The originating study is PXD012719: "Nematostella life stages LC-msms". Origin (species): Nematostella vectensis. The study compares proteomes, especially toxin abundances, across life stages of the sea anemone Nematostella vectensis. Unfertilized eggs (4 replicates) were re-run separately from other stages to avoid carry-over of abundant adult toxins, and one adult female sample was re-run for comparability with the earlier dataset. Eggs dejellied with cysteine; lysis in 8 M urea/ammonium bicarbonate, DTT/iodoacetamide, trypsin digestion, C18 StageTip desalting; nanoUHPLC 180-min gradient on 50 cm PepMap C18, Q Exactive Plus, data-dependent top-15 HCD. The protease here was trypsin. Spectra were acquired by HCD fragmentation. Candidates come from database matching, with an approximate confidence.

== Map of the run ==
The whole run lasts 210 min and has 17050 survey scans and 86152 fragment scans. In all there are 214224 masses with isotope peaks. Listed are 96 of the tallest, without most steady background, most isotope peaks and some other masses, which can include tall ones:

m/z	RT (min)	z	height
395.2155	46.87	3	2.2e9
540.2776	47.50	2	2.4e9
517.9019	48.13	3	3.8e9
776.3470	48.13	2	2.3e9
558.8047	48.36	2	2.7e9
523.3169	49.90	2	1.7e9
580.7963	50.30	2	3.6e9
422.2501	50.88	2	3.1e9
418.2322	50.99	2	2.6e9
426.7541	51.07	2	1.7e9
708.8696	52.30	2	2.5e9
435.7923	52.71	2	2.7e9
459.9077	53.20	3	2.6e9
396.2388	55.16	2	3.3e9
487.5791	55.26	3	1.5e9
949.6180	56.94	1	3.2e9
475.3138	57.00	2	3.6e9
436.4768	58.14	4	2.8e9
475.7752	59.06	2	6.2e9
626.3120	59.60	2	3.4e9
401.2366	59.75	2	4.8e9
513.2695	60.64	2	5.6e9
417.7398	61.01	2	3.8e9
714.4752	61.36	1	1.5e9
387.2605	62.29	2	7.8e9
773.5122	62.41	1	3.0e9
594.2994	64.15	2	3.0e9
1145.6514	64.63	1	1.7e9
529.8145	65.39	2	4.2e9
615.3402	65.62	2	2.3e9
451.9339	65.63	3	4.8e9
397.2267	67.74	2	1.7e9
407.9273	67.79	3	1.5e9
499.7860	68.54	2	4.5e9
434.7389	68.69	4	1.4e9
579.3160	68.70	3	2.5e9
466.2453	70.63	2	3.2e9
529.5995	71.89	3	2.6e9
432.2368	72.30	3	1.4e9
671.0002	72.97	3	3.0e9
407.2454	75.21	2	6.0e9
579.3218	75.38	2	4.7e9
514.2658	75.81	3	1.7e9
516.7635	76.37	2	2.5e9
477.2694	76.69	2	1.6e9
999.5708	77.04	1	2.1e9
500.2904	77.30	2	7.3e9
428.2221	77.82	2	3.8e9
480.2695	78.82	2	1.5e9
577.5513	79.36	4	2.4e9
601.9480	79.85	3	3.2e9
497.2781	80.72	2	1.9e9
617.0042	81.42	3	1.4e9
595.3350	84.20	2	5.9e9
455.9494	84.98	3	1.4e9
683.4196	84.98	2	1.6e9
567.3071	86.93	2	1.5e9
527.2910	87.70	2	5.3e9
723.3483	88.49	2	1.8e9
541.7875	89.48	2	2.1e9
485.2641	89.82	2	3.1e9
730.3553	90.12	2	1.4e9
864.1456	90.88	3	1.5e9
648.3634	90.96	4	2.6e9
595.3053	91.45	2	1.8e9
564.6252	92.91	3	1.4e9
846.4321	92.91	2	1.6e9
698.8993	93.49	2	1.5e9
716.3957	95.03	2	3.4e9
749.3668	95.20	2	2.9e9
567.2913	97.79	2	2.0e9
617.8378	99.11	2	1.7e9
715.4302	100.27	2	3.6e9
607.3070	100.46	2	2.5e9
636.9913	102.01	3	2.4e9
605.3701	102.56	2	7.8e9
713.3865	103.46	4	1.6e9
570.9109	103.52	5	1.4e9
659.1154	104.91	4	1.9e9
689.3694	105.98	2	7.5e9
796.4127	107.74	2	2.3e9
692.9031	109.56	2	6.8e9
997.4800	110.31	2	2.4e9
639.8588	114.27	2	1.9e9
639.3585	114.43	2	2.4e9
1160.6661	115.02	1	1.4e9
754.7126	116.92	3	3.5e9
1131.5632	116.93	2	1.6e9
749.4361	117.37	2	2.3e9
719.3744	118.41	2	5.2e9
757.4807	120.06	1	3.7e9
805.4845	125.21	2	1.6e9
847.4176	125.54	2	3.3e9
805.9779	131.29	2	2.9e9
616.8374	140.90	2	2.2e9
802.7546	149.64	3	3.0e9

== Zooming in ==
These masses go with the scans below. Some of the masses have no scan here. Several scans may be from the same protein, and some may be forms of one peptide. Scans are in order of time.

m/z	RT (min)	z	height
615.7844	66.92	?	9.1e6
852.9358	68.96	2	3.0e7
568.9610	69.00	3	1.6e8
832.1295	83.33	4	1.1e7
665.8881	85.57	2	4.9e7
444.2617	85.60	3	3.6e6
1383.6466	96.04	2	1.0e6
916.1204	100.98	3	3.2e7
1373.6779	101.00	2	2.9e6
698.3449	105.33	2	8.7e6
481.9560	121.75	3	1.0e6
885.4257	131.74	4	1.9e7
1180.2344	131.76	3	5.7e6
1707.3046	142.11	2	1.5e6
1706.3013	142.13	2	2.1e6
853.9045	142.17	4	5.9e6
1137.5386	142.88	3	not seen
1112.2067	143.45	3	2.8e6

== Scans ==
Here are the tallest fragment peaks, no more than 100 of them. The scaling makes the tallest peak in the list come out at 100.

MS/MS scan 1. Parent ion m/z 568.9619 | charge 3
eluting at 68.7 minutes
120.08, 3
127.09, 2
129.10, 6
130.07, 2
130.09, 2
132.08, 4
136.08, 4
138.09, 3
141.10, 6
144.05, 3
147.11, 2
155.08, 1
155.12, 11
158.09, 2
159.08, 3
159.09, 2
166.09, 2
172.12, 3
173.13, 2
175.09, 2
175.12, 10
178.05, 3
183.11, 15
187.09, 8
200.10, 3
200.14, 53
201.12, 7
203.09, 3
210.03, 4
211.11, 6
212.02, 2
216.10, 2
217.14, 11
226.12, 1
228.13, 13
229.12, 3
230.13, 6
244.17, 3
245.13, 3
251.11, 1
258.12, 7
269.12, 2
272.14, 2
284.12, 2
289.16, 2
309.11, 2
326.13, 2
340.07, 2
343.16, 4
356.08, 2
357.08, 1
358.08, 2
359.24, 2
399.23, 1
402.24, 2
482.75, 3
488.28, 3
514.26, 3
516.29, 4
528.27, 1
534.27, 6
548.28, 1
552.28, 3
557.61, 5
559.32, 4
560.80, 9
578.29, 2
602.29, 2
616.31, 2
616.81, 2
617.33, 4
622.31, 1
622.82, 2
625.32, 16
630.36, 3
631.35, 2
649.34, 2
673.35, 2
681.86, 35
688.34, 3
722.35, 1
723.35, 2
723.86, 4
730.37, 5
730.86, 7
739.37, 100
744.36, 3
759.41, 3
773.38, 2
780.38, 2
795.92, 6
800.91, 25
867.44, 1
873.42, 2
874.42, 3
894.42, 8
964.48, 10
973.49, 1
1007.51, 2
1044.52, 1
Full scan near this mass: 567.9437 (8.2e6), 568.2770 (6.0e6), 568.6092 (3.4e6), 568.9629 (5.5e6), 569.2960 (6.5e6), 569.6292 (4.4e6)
Peptide call: NLDIERPSYTNLNR, 99%
From: a variant or close relative of Tubulin alpha chain (NEMVEDRAFT_v1g244590, A7SDY3)
Identified fragments:
* 175.12 = y1
* 289.16 = y2
* 402.24 = y3
* 516.29 = y4
* 617.33 = y5
* 964.48 = y8
* 482.75 = y8^2+
* 560.80 = y9^2+
* 625.32 = y10^2+
* 681.86 = y11^2+
* 739.37 = y12^2+
* 795.92 = y13^2+
* 228.13 = b2
* 343.16 = b3
* 158.09 = y1-NH3
* 272.14 = y2-NH3
* 552.28 = y9-NH3^2+
* 616.31 = y10-H2O^2+
* 616.81 = y10-NH3^2+
* 673.35 = y11-NH3^2+
* 730.37 = y12-H2O^2+
* 730.86 = y12-NH3^2+
* 211.11 = b2-NH3
* 326.13 = b3-NH3
* 200.14 = a2
* 201.12 = internal LD-CO
* 216.10 = internal TN
* 229.12 = internal LD
* 399.23 = internal IER
* 514.26 = internal DIER
* 136.08 = imm(Y)

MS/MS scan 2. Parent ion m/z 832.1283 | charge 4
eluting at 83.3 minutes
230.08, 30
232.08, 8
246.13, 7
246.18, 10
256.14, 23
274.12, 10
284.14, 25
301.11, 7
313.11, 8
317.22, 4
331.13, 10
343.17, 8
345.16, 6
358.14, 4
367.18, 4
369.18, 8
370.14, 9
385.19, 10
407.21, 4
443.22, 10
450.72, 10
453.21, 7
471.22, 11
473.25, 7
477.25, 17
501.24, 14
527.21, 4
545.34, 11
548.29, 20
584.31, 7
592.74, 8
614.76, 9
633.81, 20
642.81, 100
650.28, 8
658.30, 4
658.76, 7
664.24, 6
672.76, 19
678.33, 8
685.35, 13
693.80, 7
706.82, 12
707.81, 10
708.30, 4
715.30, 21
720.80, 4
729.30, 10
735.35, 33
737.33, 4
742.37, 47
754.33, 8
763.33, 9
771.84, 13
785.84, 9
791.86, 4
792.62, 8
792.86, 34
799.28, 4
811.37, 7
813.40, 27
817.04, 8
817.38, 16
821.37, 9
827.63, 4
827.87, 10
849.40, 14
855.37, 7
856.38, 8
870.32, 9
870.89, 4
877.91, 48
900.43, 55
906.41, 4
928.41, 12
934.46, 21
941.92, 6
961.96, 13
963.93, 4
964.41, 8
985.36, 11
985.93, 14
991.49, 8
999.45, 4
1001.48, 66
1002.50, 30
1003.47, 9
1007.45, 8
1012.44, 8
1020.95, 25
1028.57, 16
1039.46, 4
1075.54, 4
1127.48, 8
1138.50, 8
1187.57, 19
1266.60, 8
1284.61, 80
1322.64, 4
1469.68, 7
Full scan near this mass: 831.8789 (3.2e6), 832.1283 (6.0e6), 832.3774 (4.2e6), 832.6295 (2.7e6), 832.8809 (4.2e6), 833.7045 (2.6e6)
Peptide call: not identified

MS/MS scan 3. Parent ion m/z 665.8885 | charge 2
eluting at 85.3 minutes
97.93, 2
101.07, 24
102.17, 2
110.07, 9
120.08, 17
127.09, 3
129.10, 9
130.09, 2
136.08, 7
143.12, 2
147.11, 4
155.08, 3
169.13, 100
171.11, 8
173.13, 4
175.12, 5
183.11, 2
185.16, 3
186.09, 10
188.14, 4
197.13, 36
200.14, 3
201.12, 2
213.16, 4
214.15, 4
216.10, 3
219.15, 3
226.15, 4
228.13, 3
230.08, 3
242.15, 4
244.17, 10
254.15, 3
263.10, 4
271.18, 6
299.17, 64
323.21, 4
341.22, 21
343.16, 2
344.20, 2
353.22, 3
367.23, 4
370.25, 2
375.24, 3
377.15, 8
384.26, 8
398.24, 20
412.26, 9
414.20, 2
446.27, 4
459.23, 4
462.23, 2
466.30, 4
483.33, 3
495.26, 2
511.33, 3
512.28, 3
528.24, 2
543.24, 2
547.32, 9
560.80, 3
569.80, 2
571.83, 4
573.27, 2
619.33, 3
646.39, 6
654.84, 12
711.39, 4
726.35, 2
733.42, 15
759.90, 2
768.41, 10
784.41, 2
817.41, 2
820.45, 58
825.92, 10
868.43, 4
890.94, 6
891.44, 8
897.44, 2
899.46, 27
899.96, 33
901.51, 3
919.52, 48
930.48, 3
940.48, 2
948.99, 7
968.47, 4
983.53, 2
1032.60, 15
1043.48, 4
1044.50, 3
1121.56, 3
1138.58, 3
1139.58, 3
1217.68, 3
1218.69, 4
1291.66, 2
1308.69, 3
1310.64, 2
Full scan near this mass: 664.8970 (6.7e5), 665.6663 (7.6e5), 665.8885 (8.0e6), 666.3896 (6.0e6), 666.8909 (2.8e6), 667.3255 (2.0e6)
Peptide call: IGQIVSSVTASLR, 99%
From: a variant or close relative of Tubulin alpha chain (NEMVEDRAFT_v1g244590, A7SDY3)
Identified fragments:
* 175.12 = y1
* 375.24 = y3
* 446.27 = y4
* 547.32 = y5
* 646.39 = y6
* 733.42 = y7
* 820.45 = y8
* 919.52 = y9
* 1032.60 = y10
* 1217.68 = y12
* 171.11 = b2
* 299.17 = b3
* 412.26 = b4
* 511.33 = b5
* 901.51 = y9-H2O
* 571.83 = y11-H2O^2+
* 143.12 = a2
* 271.18 = a3
* 384.26 = a4
* 483.33 = a5
* 341.22 = internal QIV
* 398.24 = internal GQIV
* 101.07 = imm(Q)
* 1218.69 = y12 iso1

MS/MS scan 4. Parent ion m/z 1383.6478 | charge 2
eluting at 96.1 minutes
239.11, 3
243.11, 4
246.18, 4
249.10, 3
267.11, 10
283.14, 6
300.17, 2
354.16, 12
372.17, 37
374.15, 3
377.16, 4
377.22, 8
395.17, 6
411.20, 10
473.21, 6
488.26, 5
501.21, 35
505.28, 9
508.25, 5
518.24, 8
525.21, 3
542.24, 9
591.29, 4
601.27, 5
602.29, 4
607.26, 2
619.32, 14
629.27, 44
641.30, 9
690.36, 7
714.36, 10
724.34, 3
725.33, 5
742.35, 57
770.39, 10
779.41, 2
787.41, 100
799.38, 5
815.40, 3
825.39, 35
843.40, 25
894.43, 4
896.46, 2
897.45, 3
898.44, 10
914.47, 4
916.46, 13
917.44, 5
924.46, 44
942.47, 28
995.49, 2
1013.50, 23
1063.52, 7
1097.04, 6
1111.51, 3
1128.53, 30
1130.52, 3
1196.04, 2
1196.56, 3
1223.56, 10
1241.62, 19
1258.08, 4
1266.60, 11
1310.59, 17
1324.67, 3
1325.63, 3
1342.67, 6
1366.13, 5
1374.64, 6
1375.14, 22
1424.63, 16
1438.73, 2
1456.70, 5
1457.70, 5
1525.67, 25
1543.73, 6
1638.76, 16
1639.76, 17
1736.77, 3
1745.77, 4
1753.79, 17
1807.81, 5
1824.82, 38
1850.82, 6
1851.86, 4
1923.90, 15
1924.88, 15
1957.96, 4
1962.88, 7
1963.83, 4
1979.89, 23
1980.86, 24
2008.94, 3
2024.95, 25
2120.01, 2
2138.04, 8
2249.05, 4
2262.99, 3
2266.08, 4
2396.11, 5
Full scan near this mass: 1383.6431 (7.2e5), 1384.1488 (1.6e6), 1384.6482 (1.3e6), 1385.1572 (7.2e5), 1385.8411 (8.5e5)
Peptide call: AYHEQLTVADITNSC(+57.02)FEPANQMVK, 99%
From: a variant or close relative of Tubulin alpha chain (NEMVEDRAFT_v1g244590, A7SDY3)
Identified fragments:
* 246.18 = y2
* 377.22 = y3
* 505.28 = y4
* 619.32 = y5
* 690.36 = y6
* 787.41 = y7
* 916.46 = y8
* 1063.52 = y9
* 1223.56 = y10
* 1310.59 = y11
* 1424.63 = y12
* 1525.67 = y13
* 1638.76 = y14
* 1753.79 = y15
* 1824.82 = y16
* 1923.90 = y17
* 2024.95 = y18
* 2138.04 = y19
* 2266.08 = y20
* 1266.60 = y22^2+
* 372.17 = b3
* 501.21 = b4
* 629.27 = b5
* 742.35 = b6
* 843.40 = b7
* 942.47 = b8
* 1013.50 = b9
* 1128.53 = b10
* 1241.62 = b11
* 1342.67 = b12
* 1456.70 = b13
* 1543.73 = b14
* 1850.82 = b16
* 1979.89 = b17
* 488.26 = y4-NH3
* 770.39 = y7-NH3
* 898.44 = y8-H2O
* 1736.77 = y15-NH3
* 1807.81 = y16-NH3
* 2120.01 = y19-H2O
* 2249.05 = y20-NH3
* 1258.08 = y22-NH3^2+
* 354.16 = b3-H2O
* 724.34 = b6-H2O
* 725.33 = b6-NH3
* 825.39 = b7-H2O
* 924.46 = b8-H2O
* 995.49 = b9-H2O
* 1111.51 = b10-NH3
* 1325.63 = b12-NH3
* 473.21 = a4
* 601.27 = a5
* 714.36 = a6
* 815.40 = a7
* 914.47 = a8
* 1374.64 = p-H2O^2+
* 1375.14 = p-NH3^2+
* 239.11 = internal HE-CO
* 243.11 = internal NQ
* 249.10 = internal HE-H2O
* 267.11 = internal HE
* 283.14 = internal PAN
* 374.15 = internal NQM
* 377.16 = internal HEQ-H2O
* 395.17 = internal HEQ
* 411.20 = internal PANQ
* 508.25 = internal HEQL
* 542.24 = internal PANQM
* 641.30 = internal PANQMV
* 1457.70 = b13 iso1
* 1639.76 = y14 iso1

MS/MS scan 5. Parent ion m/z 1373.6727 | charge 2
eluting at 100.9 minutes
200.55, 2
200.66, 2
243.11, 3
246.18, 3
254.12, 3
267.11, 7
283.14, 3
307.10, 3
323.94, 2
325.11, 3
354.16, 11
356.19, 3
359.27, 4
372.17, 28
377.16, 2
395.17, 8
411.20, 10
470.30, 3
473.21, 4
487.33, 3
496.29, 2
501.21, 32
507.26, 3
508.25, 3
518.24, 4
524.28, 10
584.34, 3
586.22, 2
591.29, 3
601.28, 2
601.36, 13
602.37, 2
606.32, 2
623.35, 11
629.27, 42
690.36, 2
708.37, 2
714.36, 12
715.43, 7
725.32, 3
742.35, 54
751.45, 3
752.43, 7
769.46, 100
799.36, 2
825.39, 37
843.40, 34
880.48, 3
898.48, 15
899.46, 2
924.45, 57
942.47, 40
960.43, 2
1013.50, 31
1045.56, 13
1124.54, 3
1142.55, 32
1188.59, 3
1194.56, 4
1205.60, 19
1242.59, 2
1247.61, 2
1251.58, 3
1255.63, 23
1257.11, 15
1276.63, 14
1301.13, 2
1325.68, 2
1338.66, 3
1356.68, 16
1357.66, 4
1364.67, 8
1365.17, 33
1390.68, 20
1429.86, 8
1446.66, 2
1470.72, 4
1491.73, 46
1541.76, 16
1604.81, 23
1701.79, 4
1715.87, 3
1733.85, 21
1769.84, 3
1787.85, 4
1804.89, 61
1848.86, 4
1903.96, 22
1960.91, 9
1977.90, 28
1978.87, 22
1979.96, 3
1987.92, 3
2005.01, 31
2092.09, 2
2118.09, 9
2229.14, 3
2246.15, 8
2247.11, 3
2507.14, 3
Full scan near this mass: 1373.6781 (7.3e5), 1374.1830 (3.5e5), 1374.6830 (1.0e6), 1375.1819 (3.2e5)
Peptide call: AYHEQLTVAEITNAC(+57.02)FEPANQLVK, 99%
From: a variant or close relative of Tubulin alpha chain (NEMVEDRAFT_v1g244590, A7SDY3)
Identified fragments:
* 246.18 = y2
* 359.27 = y3
* 487.33 = y4
* 601.36 = y5
* 769.46 = y7
* 1045.56 = y9
* 1205.60 = y10
* 1276.63 = y11
* 1390.68 = y12
* 1491.73 = y13
* 1604.81 = y14
* 1733.85 = y15
* 1804.89 = y16
* 1903.96 = y17
* 2005.01 = y18
* 2118.09 = y19
* 2246.15 = y20
* 372.17 = b3
* 501.21 = b4
* 629.27 = b5
* 742.35 = b6
* 843.40 = b7
* 942.47 = b8
* 1013.50 = b9
* 1142.55 = b10
* 1255.63 = b11
* 1356.68 = b12
* 1470.72 = b13
* 1541.76 = b14
* 1701.79 = b15
* 1848.86 = b16
* 1977.90 = b17
* 470.30 = y4-NH3
* 584.34 = y5-NH3
* 752.43 = y7-NH3
* 880.48 = y8-H2O
* 1787.85 = y16-NH3
* 2229.14 = y20-NH3
* 354.16 = b3-H2O
* 725.32 = b6-NH3
* 825.39 = b7-H2O
* 924.45 = b8-H2O
* 1124.54 = b10-H2O
* 1338.66 = b12-H2O
* 473.21 = a4
* 714.36 = a6
* 1364.67 = p-H2O^2+
* 1365.17 = p-NH3^2+
* 243.11 = internal NQ
* 267.11 = internal HE
* 283.14 = internal PAN
* 356.19 = internal NQL
* 377.16 = internal HEQ-H2O
* 395.17 = internal HEQ
* 411.20 = internal PANQ
* 508.25 = internal HEQL
* 524.28 = internal PANQL
* 623.35 = internal PANQLV

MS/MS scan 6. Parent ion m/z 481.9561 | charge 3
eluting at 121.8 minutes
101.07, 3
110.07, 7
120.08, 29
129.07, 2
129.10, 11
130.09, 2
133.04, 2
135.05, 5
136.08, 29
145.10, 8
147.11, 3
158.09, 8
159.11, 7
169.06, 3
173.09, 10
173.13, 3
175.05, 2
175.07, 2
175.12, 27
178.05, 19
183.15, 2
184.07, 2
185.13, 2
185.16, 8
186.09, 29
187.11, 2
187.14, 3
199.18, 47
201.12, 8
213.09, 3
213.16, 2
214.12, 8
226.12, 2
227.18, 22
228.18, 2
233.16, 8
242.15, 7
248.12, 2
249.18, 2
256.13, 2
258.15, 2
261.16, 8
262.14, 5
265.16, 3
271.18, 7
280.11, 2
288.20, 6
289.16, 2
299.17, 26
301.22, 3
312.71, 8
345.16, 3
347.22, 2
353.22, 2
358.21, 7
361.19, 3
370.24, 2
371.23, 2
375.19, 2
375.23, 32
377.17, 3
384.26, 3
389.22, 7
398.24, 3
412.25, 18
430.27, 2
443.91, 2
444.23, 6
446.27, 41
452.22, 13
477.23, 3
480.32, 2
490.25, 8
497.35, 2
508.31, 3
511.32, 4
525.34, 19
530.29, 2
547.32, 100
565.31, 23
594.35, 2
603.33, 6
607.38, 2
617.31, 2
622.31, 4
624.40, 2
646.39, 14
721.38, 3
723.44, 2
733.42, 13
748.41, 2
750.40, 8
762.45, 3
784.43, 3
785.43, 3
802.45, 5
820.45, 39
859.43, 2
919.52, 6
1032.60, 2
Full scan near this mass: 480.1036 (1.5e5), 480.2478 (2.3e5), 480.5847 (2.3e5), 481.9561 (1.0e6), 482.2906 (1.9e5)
Relative to scan 3, the neutral mass is about 113.08 Da heavier. Recurring here: scan 3's y3, y4, y5, y6, y7, y8, y9 and y10. Shifted by that mass: scan 3's b3 to 412.25 (b4 here), b4 to 525.34 (b5 here), b5 to 624.40 (b6 here).
Peptide call: LIGQIVSSVTASLR, 99%
From: a variant or close relative of Tubulin alpha chain (NEMVEDRAFT_v1g244590, A7SDY3)
Identified fragments:
* 175.12 = y1
* 288.20 = y2
* 375.23 = y3
* 446.27 = y4
* 547.32 = y5
* 646.39 = y6
* 733.42 = y7
* 820.45 = y8
* 919.52 = y9
* 1032.60 = y10
* 227.18 = b2
* 412.25 = b4
* 525.34 = b5
* 624.40 = b6
* 158.09 = y1-NH3
* 271.18 = y2-NH3
* 358.21 = y3-NH3
* 530.29 = y5-NH3
* 265.16 = y5-H2O^2+
* 508.31 = b5-NH3
* 607.38 = b6-NH3
* 199.18 = a2
* 384.26 = a4
* 497.35 = a5
* 145.10 = internal TA-CO
* 159.11 = internal VS-CO
* 173.09 = internal TA
* 173.13 = internal VT-CO
* 175.07 = internal SS
* 185.16 = internal IV-CO
* 186.09 = internal GQ
* 187.11 = internal VS
* 201.12 = internal VT
* 213.16 = internal IV
* 242.15 = internal QI
* 299.17 = internal IGQ
* 398.24 = internal GQIV
* 101.07 = imm(Q)

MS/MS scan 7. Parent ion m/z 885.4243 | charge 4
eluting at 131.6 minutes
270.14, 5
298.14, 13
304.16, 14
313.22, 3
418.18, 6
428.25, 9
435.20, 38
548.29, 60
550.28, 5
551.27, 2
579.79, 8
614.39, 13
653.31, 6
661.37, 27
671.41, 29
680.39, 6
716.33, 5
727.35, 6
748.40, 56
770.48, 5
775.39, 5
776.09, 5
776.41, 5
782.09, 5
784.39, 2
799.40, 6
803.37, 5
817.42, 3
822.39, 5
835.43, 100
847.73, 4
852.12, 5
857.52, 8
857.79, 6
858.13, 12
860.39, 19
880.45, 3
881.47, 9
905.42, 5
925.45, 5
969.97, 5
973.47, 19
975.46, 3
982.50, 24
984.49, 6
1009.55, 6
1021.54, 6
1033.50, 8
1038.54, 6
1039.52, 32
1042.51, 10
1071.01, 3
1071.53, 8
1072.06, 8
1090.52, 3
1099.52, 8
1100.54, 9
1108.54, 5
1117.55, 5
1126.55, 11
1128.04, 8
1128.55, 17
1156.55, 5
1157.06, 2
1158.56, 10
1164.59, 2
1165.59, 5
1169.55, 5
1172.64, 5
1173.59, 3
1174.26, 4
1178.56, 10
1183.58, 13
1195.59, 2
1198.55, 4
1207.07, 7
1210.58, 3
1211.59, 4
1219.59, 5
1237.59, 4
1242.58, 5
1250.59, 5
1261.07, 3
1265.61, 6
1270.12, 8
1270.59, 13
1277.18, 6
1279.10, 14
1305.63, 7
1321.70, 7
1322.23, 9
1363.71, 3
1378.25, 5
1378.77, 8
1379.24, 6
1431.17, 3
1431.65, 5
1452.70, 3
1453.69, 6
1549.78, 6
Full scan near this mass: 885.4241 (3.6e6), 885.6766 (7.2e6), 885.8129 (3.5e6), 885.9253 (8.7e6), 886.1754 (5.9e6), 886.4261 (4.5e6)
Peptide call: KLADQC(+57.02)SGLQGFFIFHSFGGGTGSGFSSLLMER, 99%
From: a variant or close relative of Tubulin alpha chain (NEMVEDRAFT_v1g244590, A7SDY3)
Identified fragments:
* 304.16 = y2
* 435.20 = y3
* 548.29 = y4
* 661.37 = y5
* 748.40 = y6
* 835.43 = y7
* 982.50 = y8
* 1039.52 = y9
* 1126.55 = y10
* 1183.58 = y11
* 1117.55 = y21^2+
* 1219.59 = y23^2+
* 313.22 = b3
* 428.25 = b4
* 716.33 = b6
* 803.37 = b7
* 860.39 = b8
* 973.47 = b9
* 551.27 = b10^2+
* 1158.56 = b11
* 579.79 = b11^2+
* 1305.63 = b12
* 653.31 = b12^2+
* 1452.70 = b13
* 925.45 = b16^2+
* 1042.51 = b18^2+
* 1071.01 = b19^2+
* 1099.52 = b20^2+
* 1128.04 = b21^2+
* 1178.56 = b22^2+
* 1207.07 = b23^2+
* 1250.59 = b24^2+
* 1279.10 = b25^2+
* 418.18 = y3-NH3
* 817.42 = y7-H2O
* 1108.54 = y10-H2O
* 1165.59 = y11-H2O
* 905.42 = y18-NH3^2+
* 1210.58 = y23-H2O^2+
* 270.14 = b5-NH3^2+
* 1033.50 = b18-H2O^2+
* 1090.52 = b20-H2O^2+
* 1169.55 = b22-H2O^2+
* 1198.55 = b23-NH3^2+
* 1270.12 = b25-H2O^2+
* 1270.59 = b25-NH3^2+
* 1431.17 = b28-NH3^2+
* 1128.55 = b21^2+ iso1

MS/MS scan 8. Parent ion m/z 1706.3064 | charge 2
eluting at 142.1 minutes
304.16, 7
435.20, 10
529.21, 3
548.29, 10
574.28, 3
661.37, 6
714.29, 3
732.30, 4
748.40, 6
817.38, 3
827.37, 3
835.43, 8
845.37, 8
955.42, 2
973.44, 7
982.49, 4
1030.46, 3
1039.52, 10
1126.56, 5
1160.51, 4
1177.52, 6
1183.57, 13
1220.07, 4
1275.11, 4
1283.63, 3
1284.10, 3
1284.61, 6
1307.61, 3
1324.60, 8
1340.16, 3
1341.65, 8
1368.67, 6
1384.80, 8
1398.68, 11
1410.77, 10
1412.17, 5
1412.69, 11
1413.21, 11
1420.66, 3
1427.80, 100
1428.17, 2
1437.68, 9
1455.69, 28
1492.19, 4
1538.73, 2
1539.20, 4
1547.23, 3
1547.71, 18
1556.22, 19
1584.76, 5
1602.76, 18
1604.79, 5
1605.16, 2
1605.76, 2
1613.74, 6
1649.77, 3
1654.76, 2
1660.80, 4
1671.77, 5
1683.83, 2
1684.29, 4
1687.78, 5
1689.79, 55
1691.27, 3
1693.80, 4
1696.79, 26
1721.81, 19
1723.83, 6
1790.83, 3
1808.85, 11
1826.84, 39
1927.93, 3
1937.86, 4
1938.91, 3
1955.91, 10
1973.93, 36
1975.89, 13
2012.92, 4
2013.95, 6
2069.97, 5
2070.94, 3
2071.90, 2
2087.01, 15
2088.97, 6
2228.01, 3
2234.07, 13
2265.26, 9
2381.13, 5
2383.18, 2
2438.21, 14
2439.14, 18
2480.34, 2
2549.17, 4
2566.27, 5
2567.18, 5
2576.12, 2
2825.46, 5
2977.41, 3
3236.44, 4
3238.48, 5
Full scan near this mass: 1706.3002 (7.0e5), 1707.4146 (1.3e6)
Peptide call: LADQC(+57.02)SGLQGFFIFHSFGGGTGSGFSSLLMER selected as M+1, 99%
From: a variant or close relative of Tubulin alpha chain (NEMVEDRAFT_v1g244590, A7SDY3)
Identified fragments:
* 304.16 = y2
* 435.20 = y3
* 548.29 = y4
* 661.37 = y5
* 748.40 = y6
* 835.43 = y7
* 982.49 = y8
* 1039.52 = y9
* 1126.56 = y10
* 1183.57 = y11
* 1284.61 = y12
* 1341.65 = y13
* 1398.68 = y14
* 1455.69 = y15
* 1602.76 = y16
* 1689.79 = y17
* 1826.84 = y18
* 1973.93 = y19
* 2087.01 = y20
* 2234.07 = y21
* 2381.13 = y22
* 1283.63 = y24^2+
* 1340.16 = y25^2+
* 1368.67 = y26^2+
* 1412.17 = y27^2+
* 1492.19 = y28^2+
* 1556.22 = y29^2+
* 1613.74 = y30^2+
* 732.30 = b7
* 845.37 = b8
* 973.44 = b9
* 1030.46 = b10
* 1177.52 = b11
* 1324.60 = b12
* 1437.68 = b13
* 1584.76 = b14
* 1721.81 = b15
* 1808.85 = b16
* 1955.91 = b17
* 2012.92 = b18
* 2069.97 = b19
* 2228.01 = b21
* 2576.12 = b25
* 3236.44 = b31
* 1671.77 = y17-H2O
* 2549.17 = y24-NH3
* 1275.11 = y24-NH3^2+
* 1547.23 = y29-H2O^2+
* 1547.71 = y29-NH3^2+
* 714.29 = b7-H2O
* 827.37 = b8-H2O
* 955.42 = b9-H2O
* 1160.51 = b11-NH3
* 1420.66 = b13-NH3
* 1790.83 = b16-H2O
* 1937.86 = b17-H2O
* 1938.91 = b17-NH3
* 817.38 = a8
* 1927.93 = a17
* 1696.79 = p-H2O^2+

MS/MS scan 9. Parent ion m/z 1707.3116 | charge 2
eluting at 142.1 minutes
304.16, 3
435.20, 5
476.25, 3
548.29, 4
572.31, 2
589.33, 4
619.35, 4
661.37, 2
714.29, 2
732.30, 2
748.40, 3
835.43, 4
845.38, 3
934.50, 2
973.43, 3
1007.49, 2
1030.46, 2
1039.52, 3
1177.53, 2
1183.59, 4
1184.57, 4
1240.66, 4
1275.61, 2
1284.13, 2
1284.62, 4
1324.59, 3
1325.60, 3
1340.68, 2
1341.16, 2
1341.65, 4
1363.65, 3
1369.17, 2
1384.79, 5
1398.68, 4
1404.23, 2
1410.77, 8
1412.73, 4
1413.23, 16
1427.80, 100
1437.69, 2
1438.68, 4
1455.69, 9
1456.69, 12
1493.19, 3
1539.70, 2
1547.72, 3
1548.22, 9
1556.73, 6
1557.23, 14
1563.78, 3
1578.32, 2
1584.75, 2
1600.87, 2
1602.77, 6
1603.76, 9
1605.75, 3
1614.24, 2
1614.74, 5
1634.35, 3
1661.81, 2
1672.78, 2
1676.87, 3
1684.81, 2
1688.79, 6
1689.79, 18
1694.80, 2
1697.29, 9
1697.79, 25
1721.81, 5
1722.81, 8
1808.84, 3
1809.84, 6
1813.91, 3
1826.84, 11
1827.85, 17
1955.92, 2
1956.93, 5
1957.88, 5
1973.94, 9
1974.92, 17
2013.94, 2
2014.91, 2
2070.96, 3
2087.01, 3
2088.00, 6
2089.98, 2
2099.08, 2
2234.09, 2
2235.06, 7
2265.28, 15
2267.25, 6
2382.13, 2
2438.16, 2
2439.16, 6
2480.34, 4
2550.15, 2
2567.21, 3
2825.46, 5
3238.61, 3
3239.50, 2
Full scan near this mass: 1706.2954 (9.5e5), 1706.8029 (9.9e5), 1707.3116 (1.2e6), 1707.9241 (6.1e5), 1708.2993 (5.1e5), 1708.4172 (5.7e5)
Peptide call: LADQC(+57.02)SGLQGFFIFHSFGGGTGSGFSSLLMER selected as M+3, 99%
From: a variant or close relative of Tubulin alpha chain (NEMVEDRAFT_v1g244590, A7SDY3)
Identified fragments:
* 304.16 = y2
* 435.20 = y3
* 548.29 = y4
* 661.37 = y5
* 748.40 = y6
* 835.43 = y7
* 1039.52 = y9
* 1183.59 = y11
* 1284.62 = y12
* 1341.65 = y13
* 1398.68 = y14
* 1455.69 = y15
* 1602.77 = y16
* 1689.79 = y17
* 1826.84 = y18
* 1973.94 = y19
* 2087.01 = y20
* 2234.09 = y21
* 2438.16 = y23
* 732.30 = b7
* 845.38 = b8
* 973.43 = b9
* 1030.46 = b10
* 1177.53 = b11
* 1324.59 = b12
* 1437.69 = b13
* 1584.75 = b14
* 1721.81 = b15
* 1808.84 = b16
* 1955.92 = b17
* 1438.68 = y15-NH3
* 1672.78 = y17-NH3
* 1809.84 = y18-NH3
* 1547.72 = y29-NH3^2+
* 714.29 = b7-H2O
* 1697.29 = p-NH3^2+
* 1325.60 = b12 iso1
* 1456.69 = y15 iso1
* 1548.22 = y29-NH3^2+ iso1
* 1697.79 = p-NH3^2+ iso1
* 1722.81 = b15 iso1
* 1827.85 = y18 iso1
* 1956.93 = b17 iso1
* 2088.00 = y20 iso1
* 2439.16 = y23 iso1

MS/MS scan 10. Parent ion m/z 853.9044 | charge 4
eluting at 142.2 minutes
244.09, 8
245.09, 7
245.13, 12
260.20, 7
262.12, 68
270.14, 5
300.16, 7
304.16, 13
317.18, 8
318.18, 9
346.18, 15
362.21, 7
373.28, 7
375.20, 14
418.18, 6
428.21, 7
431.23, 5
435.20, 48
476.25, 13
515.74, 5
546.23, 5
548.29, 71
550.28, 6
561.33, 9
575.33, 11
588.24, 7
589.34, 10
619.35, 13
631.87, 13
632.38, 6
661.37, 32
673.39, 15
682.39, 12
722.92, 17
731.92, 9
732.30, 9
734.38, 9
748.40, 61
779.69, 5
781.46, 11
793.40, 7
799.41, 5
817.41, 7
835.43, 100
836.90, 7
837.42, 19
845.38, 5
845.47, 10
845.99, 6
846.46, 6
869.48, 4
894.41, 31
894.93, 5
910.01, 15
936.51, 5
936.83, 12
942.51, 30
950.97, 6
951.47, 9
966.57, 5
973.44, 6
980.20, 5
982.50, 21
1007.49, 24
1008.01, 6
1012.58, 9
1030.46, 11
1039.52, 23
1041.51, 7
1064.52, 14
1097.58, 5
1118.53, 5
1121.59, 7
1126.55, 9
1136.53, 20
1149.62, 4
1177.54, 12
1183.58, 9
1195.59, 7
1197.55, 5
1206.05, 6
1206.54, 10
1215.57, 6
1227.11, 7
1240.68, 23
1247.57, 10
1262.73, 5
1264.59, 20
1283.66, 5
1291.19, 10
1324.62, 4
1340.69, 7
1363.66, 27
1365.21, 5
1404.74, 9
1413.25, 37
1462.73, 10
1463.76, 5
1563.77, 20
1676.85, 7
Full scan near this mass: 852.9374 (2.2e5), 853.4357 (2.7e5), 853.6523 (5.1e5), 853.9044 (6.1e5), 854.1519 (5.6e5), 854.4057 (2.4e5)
Peptide call: LADQC(+57.02)SGLQGFFIFHSFGGGTGSGFSSLLMER selected as M+2, 99%
From: a variant or close relative of Tubulin alpha chain (NEMVEDRAFT_v1g244590, A7SDY3)
Identified fragments:
* 304.16 = y2
* 435.20 = y3
* 548.29 = y4
* 661.37 = y5
* 748.40 = y6
* 835.43 = y7
* 982.50 = y8
* 1039.52 = y9
* 1126.55 = y10
* 1183.58 = y11
* 300.16 = b3
* 428.21 = b4
* 588.24 = b5
* 732.30 = b7
* 845.38 = b8
* 973.44 = b9
* 1030.46 = b10
* 1177.54 = b11
* 418.18 = y3-NH3
* 1206.05 = b24-H2O^2+
* 1206.54 = b24-NH3^2+
* 262.12 = internal FGG

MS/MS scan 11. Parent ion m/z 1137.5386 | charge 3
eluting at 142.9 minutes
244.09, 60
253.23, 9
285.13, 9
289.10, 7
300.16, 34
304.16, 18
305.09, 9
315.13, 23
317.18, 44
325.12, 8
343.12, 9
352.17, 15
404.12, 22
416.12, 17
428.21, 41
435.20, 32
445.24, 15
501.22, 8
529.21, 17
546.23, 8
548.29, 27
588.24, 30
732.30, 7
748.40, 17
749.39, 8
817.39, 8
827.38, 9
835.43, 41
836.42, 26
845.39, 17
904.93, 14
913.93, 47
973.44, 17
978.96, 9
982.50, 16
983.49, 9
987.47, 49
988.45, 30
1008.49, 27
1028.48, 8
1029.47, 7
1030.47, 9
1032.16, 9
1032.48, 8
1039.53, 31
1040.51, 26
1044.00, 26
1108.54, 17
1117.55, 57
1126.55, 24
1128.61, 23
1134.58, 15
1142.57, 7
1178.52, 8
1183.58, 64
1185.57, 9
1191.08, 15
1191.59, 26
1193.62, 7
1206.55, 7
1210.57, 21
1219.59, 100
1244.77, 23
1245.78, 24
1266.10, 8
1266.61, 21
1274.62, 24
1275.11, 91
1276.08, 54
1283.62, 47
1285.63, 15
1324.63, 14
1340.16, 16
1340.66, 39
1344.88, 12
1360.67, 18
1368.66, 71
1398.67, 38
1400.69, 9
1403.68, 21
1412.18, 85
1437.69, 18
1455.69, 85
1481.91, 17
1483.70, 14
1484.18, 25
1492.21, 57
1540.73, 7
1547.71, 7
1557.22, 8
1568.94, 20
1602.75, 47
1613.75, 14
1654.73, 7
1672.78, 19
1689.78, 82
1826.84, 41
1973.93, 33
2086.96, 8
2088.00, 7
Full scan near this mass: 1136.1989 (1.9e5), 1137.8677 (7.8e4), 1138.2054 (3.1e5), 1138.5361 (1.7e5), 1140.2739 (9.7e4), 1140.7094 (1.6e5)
Against scan 7, the neutral mass is about 128.07 Da lighter. The peaks in common include scan 7's y6, y7, y8, y9, y10, y11, y21^2+ and y23^2+. Shifted by that mass: that scan's b6 to 588.24 (b5 here), b9 to 845.39 (b8 here), b11 to 1030.47 (b10 here).
Peptide call: LADQC(+57.02)SGLQGFFIFHSFGGGTGSGFSSLLMER, 99%
From: a variant or close relative of Tubulin alpha chain (NEMVEDRAFT_v1g244590, A7SDY3)
Identified fragments:
* 304.16 = y2
* 435.20 = y3
* 548.29 = y4
* 748.40 = y6
* 835.43 = y7
* 982.50 = y8
* 1039.53 = y9
* 1126.55 = y10
* 1183.58 = y11
* 1398.67 = y14
* 1455.69 = y15
* 1602.75 = y16
* 1689.78 = y17
* 1826.84 = y18
* 913.93 = y18^2+
* 1973.93 = y19
* 987.47 = y19^2+
* 1044.00 = y20^2+
* 1117.55 = y21^2+
* 1191.08 = y22^2+
* 1219.59 = y23^2+
* 1283.62 = y24^2+
* 1340.16 = y25^2+
* 1368.66 = y26^2+
* 1412.18 = y27^2+
* 1492.21 = y28^2+
* 1613.75 = y30^2+
* 300.16 = b3
* 428.21 = b4
* 588.24 = b5
* 732.30 = b7
* 845.39 = b8
* 973.44 = b9
* 1030.47 = b10
* 1437.69 = b13
* 904.93 = b16^2+
* 1108.54 = y10-H2O
* 1266.61 = y12-H2O
* 1324.63 = y13-NH3
* 1672.78 = y17-NH3
* 978.96 = y19-NH3^2+
* 1210.57 = y23-H2O^2+
* 1274.62 = y24-H2O^2+
* 1275.11 = y24-NH3^2+
* 1403.68 = y27-NH3^2+
* 1483.70 = y28-NH3^2+
* 1547.71 = y29-NH3^2+
* 827.38 = b8-H2O
* 1206.55 = b24-NH3^2+
* 817.39 = a8
* 244.09 = internal DQ
* 285.13 = internal FH
* 289.10 = internal QC(+57.02)
* 305.09 = internal C(+57.02)SG
* 315.13 = internal ADQ
* 352.17 = internal GFF
* 404.12 = internal DQC(+57.02)
* 1191.59 = y22^2+ iso1
* 1340.66 = y25^2+ iso1

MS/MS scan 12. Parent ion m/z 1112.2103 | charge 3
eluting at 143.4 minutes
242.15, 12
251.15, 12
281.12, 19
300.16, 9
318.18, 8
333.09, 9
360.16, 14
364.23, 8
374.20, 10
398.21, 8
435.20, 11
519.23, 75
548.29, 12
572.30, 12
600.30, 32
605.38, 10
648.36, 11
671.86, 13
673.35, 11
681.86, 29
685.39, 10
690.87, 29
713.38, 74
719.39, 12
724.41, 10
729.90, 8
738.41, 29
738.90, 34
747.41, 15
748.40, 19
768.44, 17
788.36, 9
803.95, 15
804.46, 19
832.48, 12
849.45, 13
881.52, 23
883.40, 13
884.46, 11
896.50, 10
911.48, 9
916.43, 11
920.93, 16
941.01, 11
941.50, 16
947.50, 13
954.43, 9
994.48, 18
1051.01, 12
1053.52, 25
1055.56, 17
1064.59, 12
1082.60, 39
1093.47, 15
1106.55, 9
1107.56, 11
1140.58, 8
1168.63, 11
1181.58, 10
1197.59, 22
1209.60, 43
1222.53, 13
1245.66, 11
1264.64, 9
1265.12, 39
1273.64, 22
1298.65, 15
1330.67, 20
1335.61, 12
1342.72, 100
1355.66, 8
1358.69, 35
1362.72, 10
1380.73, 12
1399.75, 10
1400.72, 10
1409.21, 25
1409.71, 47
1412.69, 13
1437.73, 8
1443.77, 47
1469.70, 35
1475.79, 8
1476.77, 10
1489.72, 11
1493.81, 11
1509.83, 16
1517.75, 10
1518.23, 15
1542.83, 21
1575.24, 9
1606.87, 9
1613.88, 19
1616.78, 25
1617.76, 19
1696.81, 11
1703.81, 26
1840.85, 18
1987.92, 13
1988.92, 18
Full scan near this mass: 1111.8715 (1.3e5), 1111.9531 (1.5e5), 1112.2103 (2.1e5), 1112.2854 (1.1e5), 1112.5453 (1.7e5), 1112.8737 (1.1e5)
Peptide call: LADGC(+57.02)TGLQGFLIFHSFGGGTGSGFTSLLMER selected as M+1, 99%
From: a variant or close relative of Tubulin alpha chain (NEMVEDRAFT_v1g244590, A7SDY3)
Identified fragments:
* 435.20 = y3
* 548.29 = y4
* 748.40 = y6
* 849.45 = y7
* 1053.52 = y9
* 1140.58 = y10
* 1197.59 = y11
* 1298.65 = y12
* 1355.66 = y13
* 1412.69 = y14
* 1469.70 = y15
* 1616.78 = y16
* 1703.81 = y17
* 1840.85 = y18
* 920.93 = y18^2+
* 1987.92 = y19
* 994.48 = y19^2+
* 1051.01 = y20^2+
* 1107.56 = y21^2+
* 1209.60 = y23^2+
* 1273.64 = y24^2+
* 1358.69 = y26^2+
* 1409.21 = y27^2+
* 1517.75 = y29^2+
* 1575.24 = y30^2+
* 300.16 = b3
* 788.36 = b8
* 916.43 = b9
* 1264.64 = y24-H2O^2+
* 1265.12 = y24-NH3^2+
* 1400.72 = y27-NH3^2+
* 318.18 = internal GFL
* 333.09 = internal DGC(+57.02)
* 519.23 = internal FHSF
* 1409.71 = y27^2+ iso1
* 1988.92 = y19 iso1

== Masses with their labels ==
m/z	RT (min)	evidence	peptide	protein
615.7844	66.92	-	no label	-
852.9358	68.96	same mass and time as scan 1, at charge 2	NLDIERPSYTNLNR	a variant or close relative of Tubulin alpha chain (A7SDY3)
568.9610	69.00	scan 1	NLDIERPSYTNLNR	a variant or close relative of Tubulin alpha chain (A7SDY3)
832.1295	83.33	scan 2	no label	-
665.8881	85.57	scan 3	IGQIVSSVTASLR	a variant or close relative of Tubulin alpha chain (A7SDY3)
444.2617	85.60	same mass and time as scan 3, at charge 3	IGQIVSSVTASLR	a variant or close relative of Tubulin alpha chain (A7SDY3)
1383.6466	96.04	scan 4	AYHEQLTVADITNSC(+57.02)FEPANQMVK	a variant or close relative of Tubulin alpha chain (A7SDY3)
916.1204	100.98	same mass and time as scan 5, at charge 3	AYHEQLTVAEITNAC(+57.02)FEPANQLVK	a variant or close relative of Tubulin alpha chain (A7SDY3)
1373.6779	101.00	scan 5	AYHEQLTVAEITNAC(+57.02)FEPANQLVK	a variant or close relative of Tubulin alpha chain (A7SDY3)
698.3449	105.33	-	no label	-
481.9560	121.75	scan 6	LIGQIVSSVTASLR	a variant or close relative of Tubulin alpha chain (A7SDY3)
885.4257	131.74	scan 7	KLADQC(+57.02)SGLQGFFIFHSFGGGTGSGFSSLLMER	a variant or close relative of Tubulin alpha chain (A7SDY3)
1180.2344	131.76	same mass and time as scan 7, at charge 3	KLADQC(+57.02)SGLQGFFIFHSFGGGTGSGFSSLLMER	a variant or close relative of Tubulin alpha chain (A7SDY3)
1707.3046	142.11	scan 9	LADQC(+57.02)SGLQGFFIFHSFGGGTGSGFSSLLMER selected as M+3	a variant or close relative of Tubulin alpha chain (A7SDY3)
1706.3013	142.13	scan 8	LADQC(+57.02)SGLQGFFIFHSFGGGTGSGFSSLLMER selected as M+1	a variant or close relative of Tubulin alpha chain (A7SDY3)
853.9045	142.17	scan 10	LADQC(+57.02)SGLQGFFIFHSFGGGTGSGFSSLLMER selected as M+2	a variant or close relative of Tubulin alpha chain (A7SDY3)
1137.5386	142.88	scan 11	LADQC(+57.02)SGLQGFFIFHSFGGGTGSGFSSLLMER	a variant or close relative of Tubulin alpha chain (A7SDY3)
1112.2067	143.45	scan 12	LADGC(+57.02)TGLQGFLIFHSFGGGTGSGFTSLLMER selected as M+1	a variant or close relative of Tubulin alpha chain (A7SDY3)

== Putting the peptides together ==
- Scans 1, 3, 4, 5, 6, 7, 8, 9, 10, 11 and 12: 8 peptides of Tubulin alpha chain (NEMVEDRAFT_v1g244590, A7SDY3) or of its close relatives.